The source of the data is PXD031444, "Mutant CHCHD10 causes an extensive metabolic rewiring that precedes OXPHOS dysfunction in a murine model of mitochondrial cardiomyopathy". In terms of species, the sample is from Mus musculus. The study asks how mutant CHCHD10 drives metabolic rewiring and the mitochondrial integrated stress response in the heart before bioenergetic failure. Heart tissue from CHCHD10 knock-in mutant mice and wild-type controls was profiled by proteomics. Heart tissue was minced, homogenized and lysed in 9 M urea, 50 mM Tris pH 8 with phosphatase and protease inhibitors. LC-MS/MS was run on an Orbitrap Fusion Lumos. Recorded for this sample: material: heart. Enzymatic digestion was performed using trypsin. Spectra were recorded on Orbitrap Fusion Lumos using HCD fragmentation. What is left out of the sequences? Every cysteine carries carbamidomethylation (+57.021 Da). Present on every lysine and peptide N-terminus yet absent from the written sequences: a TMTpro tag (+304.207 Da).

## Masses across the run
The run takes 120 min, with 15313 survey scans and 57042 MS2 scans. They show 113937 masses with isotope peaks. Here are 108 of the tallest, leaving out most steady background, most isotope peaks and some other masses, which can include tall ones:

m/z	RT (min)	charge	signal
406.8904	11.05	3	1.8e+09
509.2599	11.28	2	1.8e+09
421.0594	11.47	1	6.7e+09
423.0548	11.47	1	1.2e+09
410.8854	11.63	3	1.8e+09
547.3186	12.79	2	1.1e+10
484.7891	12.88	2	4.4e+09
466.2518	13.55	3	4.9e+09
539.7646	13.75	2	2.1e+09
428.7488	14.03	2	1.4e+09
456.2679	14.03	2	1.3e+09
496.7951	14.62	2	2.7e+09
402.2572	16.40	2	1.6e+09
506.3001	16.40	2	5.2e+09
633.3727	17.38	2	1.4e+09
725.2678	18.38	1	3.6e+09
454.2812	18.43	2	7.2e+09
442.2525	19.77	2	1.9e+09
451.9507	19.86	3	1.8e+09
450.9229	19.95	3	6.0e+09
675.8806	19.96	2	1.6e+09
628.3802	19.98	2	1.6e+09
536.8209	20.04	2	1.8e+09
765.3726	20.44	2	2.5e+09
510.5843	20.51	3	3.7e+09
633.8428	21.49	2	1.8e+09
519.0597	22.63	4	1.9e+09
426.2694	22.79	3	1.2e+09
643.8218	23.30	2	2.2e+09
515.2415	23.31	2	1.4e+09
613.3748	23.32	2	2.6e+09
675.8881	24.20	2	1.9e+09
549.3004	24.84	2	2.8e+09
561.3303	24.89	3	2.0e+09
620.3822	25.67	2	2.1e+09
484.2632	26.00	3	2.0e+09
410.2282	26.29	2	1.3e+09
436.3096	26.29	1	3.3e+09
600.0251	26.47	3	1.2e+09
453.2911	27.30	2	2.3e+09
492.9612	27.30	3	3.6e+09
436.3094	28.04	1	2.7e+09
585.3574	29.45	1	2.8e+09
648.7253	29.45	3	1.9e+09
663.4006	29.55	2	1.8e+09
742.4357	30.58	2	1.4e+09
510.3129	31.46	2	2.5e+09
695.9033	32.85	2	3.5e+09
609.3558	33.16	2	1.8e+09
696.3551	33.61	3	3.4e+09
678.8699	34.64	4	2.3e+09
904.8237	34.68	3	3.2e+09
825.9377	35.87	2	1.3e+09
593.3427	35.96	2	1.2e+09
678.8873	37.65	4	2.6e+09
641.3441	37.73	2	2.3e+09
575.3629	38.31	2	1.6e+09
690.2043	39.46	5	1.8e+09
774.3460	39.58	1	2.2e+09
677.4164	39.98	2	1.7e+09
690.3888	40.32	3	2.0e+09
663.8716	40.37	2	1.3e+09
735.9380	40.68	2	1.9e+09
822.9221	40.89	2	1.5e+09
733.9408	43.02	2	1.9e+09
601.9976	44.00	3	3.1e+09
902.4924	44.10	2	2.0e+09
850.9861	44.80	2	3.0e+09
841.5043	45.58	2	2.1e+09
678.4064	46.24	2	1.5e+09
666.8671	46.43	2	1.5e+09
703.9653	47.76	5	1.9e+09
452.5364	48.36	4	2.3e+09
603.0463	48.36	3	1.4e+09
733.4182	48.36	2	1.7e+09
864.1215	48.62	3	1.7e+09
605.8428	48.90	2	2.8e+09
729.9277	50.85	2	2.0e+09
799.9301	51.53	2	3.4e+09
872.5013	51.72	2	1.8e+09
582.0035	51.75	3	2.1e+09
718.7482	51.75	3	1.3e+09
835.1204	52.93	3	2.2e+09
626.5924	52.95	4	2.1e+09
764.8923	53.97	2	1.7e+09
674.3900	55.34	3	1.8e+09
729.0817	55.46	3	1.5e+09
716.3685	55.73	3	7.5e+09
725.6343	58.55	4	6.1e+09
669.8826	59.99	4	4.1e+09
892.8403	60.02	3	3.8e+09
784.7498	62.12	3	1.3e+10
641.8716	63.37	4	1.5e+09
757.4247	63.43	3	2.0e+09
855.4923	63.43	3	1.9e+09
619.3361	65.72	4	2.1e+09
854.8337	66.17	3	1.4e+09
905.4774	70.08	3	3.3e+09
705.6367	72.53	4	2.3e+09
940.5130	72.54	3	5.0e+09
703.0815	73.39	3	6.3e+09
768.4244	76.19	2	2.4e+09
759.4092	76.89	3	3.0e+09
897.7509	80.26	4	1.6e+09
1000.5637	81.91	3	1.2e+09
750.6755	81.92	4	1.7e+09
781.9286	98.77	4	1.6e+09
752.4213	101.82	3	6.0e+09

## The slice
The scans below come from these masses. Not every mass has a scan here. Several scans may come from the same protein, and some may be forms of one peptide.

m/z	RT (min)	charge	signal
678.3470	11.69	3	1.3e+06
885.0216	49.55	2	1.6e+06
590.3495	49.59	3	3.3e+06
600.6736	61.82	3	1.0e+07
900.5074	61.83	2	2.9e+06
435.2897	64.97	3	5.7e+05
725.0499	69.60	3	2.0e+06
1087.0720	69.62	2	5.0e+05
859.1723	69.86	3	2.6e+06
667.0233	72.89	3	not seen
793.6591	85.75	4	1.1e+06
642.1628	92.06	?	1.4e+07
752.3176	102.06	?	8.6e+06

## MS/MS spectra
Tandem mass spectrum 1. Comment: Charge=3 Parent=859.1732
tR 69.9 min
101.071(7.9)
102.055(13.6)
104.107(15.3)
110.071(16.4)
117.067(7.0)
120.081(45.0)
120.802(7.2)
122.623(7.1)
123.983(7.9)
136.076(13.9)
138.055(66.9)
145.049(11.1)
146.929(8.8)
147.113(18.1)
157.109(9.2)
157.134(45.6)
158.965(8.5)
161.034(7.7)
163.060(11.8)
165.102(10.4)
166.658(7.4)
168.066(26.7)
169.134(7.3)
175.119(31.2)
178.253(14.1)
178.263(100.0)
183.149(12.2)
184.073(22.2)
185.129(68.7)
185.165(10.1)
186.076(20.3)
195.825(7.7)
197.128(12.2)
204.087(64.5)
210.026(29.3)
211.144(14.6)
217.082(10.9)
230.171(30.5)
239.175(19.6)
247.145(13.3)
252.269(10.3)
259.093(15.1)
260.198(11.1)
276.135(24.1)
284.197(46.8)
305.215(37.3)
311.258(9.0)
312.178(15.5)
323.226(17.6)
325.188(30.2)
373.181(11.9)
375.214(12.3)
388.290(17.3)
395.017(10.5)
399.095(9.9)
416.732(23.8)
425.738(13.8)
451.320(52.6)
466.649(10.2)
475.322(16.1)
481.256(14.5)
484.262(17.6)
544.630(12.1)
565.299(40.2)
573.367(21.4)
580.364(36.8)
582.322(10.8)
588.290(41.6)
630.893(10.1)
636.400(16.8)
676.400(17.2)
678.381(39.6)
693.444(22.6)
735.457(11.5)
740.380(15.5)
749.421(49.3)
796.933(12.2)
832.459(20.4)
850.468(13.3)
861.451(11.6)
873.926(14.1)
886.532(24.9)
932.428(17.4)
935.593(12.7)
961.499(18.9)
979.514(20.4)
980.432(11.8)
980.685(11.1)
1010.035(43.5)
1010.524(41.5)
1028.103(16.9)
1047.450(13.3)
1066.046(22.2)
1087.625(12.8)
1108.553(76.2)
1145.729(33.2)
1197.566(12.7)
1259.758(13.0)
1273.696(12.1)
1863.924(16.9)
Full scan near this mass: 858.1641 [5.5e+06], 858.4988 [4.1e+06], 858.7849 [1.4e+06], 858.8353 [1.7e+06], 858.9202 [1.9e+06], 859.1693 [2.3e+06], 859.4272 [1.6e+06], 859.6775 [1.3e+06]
Peptide call: no reliable match

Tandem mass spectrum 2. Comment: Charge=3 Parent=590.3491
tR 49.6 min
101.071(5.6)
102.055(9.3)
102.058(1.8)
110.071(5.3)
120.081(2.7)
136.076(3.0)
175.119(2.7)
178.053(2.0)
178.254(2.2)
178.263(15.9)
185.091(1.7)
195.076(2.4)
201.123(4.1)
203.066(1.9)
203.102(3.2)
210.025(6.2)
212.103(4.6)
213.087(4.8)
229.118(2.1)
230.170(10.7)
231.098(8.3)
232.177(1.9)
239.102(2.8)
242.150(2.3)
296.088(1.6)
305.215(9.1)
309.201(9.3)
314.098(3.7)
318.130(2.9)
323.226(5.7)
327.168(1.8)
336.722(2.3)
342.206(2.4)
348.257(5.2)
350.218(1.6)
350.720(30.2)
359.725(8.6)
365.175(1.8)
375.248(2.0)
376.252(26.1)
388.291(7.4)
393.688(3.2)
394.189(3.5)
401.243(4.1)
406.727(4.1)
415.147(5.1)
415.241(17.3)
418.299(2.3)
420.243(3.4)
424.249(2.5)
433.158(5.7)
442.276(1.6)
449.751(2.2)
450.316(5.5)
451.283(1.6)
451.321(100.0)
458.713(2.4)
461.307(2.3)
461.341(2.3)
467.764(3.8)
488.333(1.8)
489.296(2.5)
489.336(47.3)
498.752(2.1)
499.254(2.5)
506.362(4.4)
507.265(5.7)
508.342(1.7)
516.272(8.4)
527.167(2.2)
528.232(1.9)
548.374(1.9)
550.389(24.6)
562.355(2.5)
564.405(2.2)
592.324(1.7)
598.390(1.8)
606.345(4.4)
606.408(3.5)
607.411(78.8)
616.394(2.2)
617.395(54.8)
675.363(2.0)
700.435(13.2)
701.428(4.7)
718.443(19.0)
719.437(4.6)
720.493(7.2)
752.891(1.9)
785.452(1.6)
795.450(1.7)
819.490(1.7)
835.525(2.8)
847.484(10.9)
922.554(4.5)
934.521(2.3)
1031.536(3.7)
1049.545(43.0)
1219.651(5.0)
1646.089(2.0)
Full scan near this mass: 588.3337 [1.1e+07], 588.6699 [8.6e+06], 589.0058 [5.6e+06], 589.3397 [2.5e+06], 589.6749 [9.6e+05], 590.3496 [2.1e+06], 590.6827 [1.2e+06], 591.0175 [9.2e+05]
Peptide call: AIQTESDLGVK
ID confidence: secure
Protein: Large ribosomal subunit protein mL46 (Mrpl46, Q9EQI8)
Explained peaks: 101.071: immonium Q | 102.055: immonium E | 201.123: internal DL-CO | 203.066: internal SD | 203.102: internal TE-CO | 213.087: internal TE-H2O | 229.118: internal DL | 231.098: internal TE | 242.150: internal IQ | 305.215: whole tag | 318.130: internal TES | 348.257: a1 | 376.252: b1 | 433.158: internal TESD | 451.321: y1 | 461.341: a2 | 489.336: b2 | 550.389: y2 | 607.411: y3 | 617.395: b3 | 700.435: b4-H2O | 718.443: b4 | 720.493: y4 | 819.490: a5 | 835.525: y5 | 847.484: b5 | 922.554: y6 | 934.521: b6 | 1031.536: b7-H2O | 1049.545: b7 | 1219.651: b9

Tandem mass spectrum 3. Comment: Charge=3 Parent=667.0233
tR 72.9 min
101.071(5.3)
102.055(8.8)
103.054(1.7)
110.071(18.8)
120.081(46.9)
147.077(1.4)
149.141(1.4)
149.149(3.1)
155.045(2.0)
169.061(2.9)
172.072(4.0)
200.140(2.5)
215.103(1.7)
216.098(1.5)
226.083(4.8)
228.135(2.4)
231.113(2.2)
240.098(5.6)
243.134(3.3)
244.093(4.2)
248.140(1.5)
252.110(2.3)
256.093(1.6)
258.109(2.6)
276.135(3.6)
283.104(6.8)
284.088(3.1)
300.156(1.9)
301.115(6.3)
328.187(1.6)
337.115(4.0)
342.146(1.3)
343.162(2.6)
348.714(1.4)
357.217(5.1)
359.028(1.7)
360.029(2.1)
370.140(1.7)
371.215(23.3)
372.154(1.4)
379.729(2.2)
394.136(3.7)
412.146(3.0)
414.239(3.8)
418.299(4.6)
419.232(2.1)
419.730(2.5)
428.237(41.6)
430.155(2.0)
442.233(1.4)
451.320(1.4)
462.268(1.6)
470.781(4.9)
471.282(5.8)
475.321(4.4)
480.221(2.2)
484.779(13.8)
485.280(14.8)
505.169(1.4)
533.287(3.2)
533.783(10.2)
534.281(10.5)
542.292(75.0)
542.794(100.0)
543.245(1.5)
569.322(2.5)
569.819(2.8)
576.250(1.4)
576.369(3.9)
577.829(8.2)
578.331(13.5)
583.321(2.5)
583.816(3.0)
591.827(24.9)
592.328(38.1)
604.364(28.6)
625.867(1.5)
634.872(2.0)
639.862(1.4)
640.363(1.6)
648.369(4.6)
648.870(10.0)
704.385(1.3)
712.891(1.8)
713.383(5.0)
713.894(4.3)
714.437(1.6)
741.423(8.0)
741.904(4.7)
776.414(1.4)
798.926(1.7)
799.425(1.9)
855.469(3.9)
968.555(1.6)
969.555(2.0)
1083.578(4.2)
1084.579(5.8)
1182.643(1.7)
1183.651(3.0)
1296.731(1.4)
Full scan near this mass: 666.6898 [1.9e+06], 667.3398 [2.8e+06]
Peptide call: no confident match

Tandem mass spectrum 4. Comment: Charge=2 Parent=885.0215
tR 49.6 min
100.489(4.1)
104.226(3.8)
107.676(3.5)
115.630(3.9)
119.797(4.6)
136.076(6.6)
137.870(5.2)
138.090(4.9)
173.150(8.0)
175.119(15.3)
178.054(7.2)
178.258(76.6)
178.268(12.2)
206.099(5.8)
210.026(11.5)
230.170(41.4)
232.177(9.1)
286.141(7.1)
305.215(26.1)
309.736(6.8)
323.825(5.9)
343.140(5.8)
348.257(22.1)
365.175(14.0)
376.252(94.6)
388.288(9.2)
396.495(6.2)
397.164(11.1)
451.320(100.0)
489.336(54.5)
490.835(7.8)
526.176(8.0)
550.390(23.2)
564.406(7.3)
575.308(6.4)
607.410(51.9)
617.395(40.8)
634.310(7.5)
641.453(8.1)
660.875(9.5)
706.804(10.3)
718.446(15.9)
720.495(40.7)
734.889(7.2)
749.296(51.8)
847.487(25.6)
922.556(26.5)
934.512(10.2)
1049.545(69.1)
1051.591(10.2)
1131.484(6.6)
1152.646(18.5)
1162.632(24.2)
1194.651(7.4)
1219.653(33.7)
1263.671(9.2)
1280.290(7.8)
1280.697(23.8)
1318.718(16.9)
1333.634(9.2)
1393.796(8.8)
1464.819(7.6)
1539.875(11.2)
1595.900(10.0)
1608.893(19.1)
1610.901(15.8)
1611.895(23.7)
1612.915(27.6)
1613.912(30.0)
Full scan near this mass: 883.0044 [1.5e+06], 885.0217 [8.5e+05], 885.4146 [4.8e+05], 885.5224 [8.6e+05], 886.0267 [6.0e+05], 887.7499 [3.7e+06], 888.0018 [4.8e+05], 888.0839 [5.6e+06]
Same neutral mass as scan 2, in a different charge state and at about the same time. Recurring here: scan 2's b6, b7, b9, y1, y2, y3, y4 and y6.
Peptide call: AIQTESDLGVK
ID confidence: secure
Protein: Large ribosomal subunit protein mL46 (Mrpl46, Q9EQI8)
Explained peaks: 286.141: internal DLG | 305.215: whole tag | 348.257: a1 | 376.252: b1 | 451.320: y1 | 489.336: b2 | 550.390: y2 | 607.410: y3 | 617.395: b3 | 718.446: b4 | 720.495: y4 | 847.487: b5 | 922.556: y6 | 934.512: b6 | 1049.545: b7 | 1051.591: y7 | 1152.646: y8 | 1162.632: b8 | 1219.653: b9 | 1263.671: y9-NH3 | 1280.697: y9 | 1318.718: b10 | 1393.796: y10

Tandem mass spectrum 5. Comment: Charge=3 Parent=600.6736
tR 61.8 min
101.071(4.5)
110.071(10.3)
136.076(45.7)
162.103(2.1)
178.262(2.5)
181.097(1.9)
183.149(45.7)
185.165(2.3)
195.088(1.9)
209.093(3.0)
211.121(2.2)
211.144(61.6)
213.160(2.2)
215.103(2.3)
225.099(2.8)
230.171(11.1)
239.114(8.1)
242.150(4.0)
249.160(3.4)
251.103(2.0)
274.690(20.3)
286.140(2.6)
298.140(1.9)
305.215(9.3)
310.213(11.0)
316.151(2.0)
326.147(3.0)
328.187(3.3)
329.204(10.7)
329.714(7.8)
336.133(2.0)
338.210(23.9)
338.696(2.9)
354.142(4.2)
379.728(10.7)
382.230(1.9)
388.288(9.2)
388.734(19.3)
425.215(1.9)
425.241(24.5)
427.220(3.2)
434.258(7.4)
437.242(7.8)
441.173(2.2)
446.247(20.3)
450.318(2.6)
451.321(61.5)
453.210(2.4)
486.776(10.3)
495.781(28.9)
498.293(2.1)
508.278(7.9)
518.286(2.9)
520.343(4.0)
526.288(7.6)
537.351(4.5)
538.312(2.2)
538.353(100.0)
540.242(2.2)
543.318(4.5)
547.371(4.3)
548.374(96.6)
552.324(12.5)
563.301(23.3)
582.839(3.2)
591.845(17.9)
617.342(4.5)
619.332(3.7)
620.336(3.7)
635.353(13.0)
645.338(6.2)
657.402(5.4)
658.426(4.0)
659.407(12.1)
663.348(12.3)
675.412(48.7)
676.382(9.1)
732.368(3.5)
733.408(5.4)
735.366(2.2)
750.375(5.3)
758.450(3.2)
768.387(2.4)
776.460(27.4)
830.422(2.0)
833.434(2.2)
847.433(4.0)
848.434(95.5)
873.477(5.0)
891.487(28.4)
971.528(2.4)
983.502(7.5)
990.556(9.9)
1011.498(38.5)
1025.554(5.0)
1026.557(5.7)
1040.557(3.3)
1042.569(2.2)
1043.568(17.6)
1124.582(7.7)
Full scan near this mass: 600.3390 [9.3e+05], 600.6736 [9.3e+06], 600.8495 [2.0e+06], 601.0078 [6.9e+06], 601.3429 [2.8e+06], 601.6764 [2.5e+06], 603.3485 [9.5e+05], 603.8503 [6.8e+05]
Peptide call: EELGDYLQPK
ID confidence: secure
Protein: Large ribosomal subunit protein mL46 (Mrpl46, Q9EQI8)
Explained peaks: 101.071: immonium Q | 136.076: immonium Y | 274.690: y2 2+ | 286.140: internal LGD | 305.215: whole tag | 434.258: b1 | 451.321: y1 | 548.374: y2 | 563.301: b2 | 658.426: y3-H2O | 659.407: y3-NH3 | 676.382: b3 | 733.408: b4 | 830.422: b5-H2O | 848.434: b5 | 983.502: a6 | 1011.498: b6 | 1124.582: b7

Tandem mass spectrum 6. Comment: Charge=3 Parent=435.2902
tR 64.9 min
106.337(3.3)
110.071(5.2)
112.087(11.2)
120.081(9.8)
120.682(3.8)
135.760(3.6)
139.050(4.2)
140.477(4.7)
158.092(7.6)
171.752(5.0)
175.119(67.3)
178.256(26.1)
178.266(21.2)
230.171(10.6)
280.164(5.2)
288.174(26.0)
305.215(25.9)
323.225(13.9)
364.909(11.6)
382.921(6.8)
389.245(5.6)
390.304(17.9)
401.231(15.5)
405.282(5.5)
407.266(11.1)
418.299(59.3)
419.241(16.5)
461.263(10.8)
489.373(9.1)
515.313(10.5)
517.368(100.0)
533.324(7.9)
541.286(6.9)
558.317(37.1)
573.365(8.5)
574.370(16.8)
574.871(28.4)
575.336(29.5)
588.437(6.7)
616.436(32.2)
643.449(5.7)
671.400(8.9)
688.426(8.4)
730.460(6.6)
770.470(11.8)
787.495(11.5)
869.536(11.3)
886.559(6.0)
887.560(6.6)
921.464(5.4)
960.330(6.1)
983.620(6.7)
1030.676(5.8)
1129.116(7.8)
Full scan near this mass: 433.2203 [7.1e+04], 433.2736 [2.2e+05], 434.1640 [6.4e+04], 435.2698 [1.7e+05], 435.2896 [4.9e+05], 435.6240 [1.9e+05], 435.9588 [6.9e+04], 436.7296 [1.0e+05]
Peptide call: LVVLPFRR
ID confidence: secure
Protein: Cleavage and polyadenylation specificity factor subunit 1 (Cpsf1, Q9EPU4)
Explained peaks: 112.087: immonium R-NH3 | 120.081: immonium F | 158.092: y1-NH3 | 175.119: y1 | 288.174: y4 2+ | 305.215: whole tag | 390.304: a1 | 401.231: internal PFR | 418.299: b1 | 461.263: y3-NH3 | 489.373: a2 | 517.368: b2 | 558.317: y4-NH3 | 575.336: y4 | 588.437: a3 | 616.436: b3 | 671.400: y5-NH3 | 688.426: y5 | 770.470: y6-NH3 | 787.495: y6 | 869.536: y7-NH3 | 886.559: y7 | 887.560: y7 iso1

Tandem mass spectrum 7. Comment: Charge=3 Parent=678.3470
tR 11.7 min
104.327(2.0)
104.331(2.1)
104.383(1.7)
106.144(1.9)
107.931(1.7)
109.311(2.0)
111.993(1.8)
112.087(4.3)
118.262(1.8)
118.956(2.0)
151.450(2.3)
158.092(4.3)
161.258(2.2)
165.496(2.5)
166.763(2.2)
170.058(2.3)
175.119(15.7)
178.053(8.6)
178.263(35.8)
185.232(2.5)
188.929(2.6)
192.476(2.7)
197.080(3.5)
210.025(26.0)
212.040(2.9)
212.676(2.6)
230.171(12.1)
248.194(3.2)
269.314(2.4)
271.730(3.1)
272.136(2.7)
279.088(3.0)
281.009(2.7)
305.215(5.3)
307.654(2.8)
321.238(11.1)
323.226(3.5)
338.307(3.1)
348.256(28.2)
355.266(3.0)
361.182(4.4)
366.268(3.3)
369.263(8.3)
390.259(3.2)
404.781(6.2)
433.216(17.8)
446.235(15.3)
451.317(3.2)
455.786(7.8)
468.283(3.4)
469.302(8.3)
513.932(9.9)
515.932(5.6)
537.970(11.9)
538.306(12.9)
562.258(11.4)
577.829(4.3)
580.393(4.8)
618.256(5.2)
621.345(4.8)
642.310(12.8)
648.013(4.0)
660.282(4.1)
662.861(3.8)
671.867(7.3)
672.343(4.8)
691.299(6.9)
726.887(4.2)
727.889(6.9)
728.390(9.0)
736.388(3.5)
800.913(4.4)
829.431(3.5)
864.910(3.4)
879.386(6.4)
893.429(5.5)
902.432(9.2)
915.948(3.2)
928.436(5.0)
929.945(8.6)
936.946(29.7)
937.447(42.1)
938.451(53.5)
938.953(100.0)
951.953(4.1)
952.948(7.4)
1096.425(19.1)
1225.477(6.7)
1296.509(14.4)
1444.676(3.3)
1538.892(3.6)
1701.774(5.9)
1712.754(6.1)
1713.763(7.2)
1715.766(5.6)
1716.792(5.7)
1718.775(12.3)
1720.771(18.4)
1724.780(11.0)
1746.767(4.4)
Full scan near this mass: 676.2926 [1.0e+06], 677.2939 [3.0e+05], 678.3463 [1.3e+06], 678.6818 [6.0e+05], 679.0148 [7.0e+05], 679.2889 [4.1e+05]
Peptide call: KAEGCSTEEGSGGR
ID confidence: secure
Protein: Cleavage and polyadenylation specificity factor subunit 1 (Cpsf1, Q9EPU4)
Explained peaks: 112.087: immonium R-NH3 | 158.092: y1-NH3 | 175.119: y1 | 272.136: y3-NH3 | 305.215: whole tag | 369.263: b1 2+ | 404.781: b2 2+ | 433.216: y5 | 469.302: b3 2+ | 562.258: y6 | 577.829: b5 2+ | 621.345: b6 2+ | 662.861: b7-H2O 2+ | 671.867: b7 2+ | 672.343: precursor-H2O 3+ | 691.299: y7 | 736.388: b8 2+ | 800.913: b9 2+ | 829.431: b10 2+ | 879.386: y9 | 1096.425: y11 | 1225.477: y12 | 1296.509: y13

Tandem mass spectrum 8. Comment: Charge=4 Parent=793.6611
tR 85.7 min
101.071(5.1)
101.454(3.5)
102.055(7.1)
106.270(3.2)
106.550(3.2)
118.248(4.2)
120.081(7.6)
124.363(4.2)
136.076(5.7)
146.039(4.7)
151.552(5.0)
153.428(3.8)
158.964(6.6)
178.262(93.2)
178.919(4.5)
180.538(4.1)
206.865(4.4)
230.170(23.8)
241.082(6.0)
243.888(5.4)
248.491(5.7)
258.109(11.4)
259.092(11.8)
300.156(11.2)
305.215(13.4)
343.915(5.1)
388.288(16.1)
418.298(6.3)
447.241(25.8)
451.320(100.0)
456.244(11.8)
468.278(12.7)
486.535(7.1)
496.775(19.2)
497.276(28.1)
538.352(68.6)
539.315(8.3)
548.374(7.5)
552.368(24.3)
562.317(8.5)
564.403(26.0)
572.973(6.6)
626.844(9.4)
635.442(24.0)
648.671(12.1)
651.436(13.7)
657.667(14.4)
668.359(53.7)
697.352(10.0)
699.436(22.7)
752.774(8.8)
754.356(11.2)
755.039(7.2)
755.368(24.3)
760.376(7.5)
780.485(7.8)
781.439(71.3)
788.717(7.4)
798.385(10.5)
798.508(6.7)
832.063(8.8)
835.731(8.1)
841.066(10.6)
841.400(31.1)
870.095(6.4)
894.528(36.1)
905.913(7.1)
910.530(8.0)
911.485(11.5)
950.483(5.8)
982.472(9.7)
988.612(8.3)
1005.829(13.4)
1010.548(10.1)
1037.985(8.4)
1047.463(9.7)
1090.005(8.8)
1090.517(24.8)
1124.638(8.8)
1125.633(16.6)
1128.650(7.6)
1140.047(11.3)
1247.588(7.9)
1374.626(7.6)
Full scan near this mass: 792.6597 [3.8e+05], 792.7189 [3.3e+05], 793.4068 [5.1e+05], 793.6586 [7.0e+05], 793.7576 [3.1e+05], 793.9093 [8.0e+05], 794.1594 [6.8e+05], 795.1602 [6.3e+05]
Peptide call: unidentified

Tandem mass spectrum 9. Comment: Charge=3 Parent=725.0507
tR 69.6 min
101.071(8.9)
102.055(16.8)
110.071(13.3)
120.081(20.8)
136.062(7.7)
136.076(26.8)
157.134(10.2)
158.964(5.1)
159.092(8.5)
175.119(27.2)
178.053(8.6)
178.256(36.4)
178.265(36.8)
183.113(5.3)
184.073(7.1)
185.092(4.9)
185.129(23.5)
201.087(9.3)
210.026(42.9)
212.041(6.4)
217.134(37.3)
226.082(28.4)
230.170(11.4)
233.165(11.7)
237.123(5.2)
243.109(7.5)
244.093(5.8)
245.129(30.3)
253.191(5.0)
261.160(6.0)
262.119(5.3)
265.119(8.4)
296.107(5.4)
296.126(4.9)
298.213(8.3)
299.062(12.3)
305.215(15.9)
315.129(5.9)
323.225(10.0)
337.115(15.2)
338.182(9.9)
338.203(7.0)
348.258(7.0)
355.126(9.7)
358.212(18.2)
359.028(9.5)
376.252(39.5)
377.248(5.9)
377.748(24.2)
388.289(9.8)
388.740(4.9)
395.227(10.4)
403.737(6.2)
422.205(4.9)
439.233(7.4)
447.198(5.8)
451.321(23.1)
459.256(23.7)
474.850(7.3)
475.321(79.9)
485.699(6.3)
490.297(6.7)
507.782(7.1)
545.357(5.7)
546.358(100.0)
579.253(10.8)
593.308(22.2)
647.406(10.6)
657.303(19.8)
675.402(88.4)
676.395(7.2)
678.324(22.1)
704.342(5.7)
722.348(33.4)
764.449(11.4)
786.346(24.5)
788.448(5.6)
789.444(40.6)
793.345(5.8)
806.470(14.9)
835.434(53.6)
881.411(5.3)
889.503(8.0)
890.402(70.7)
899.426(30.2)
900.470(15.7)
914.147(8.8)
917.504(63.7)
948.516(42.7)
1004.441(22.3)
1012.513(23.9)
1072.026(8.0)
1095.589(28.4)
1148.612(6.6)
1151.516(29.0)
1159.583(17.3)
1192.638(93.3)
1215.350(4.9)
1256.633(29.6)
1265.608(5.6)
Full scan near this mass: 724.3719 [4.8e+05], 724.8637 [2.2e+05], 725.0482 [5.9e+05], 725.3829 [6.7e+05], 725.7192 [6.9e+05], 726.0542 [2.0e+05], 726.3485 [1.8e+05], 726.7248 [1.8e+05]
Peptide call: AVAENQPFLIEAM[Oxidation]TYR
ID confidence: secure
Protein: 2-oxoisovalerate dehydrogenase subunit alpha, mitochondrial (Bckdha, P50136)
Explained peaks: 101.071: immonium Q | 102.055: immonium E | 120.081: immonium F | 136.076: immonium Y | 175.119: y1 | 305.215: whole tag | 315.129: internal AEN | 338.182: y2 | 348.258: a1 | 358.212: internal PFL | 376.252: b1 | 422.205: y3-NH3 | 439.233: y3 | 475.321: b2 | 546.358: b3 | 593.308: y5-CH4SO | 647.406: a4 | 657.303: y5 | 675.402: b4 | 722.348: y6-CH4SO | 786.346: y6 | 789.444: b5 | 835.434: y7-CH4SO | 889.503: a6 | 899.426: y7 | 900.470: b6-NH3 | 917.504: b6 | 948.516: y8-CH4SO | 1012.513: y8 | 1095.589: y9-CH4SO | 1159.583: y9 | 1192.638: y10-CH4SO | 1256.633: y10

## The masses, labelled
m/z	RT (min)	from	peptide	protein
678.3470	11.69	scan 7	KAEGCSTEEGSGGR	Cpsf1
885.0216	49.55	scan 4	AIQTESDLGVK	Mrpl46
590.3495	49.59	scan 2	AIQTESDLGVK	Mrpl46
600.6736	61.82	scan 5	EELGDYLQPK	Mrpl46
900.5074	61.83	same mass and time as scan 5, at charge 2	EELGDYLQPK	Mrpl46
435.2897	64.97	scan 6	LVVLPFRR	Cpsf1
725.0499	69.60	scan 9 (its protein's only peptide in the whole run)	AVAENQPFLIEAM[Oxidation]TYR	Bckdha (rests on one peptide)
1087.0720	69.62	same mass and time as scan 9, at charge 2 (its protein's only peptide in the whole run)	AVAENQPFLIEAM[Oxidation]TYR	Bckdha (rests on one peptide)
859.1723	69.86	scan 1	unknown	-
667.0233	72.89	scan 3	unknown	-
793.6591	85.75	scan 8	unknown	-
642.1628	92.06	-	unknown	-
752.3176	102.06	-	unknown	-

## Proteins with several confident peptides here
- Scans 2, 4 and 5: 2 peptides of Large ribosomal subunit protein mL46 (Mrpl46, Q9EQI8). These scans cover residues 218-228 and 256-265 of its 283 residues.
- Scans 6 and 7: 2 peptides of Cleavage and polyadenylation specificity factor subunit 1 (Cpsf1, Q9EPU4). These scans cover residues 159-166 and 910-923 of its 1441 residues.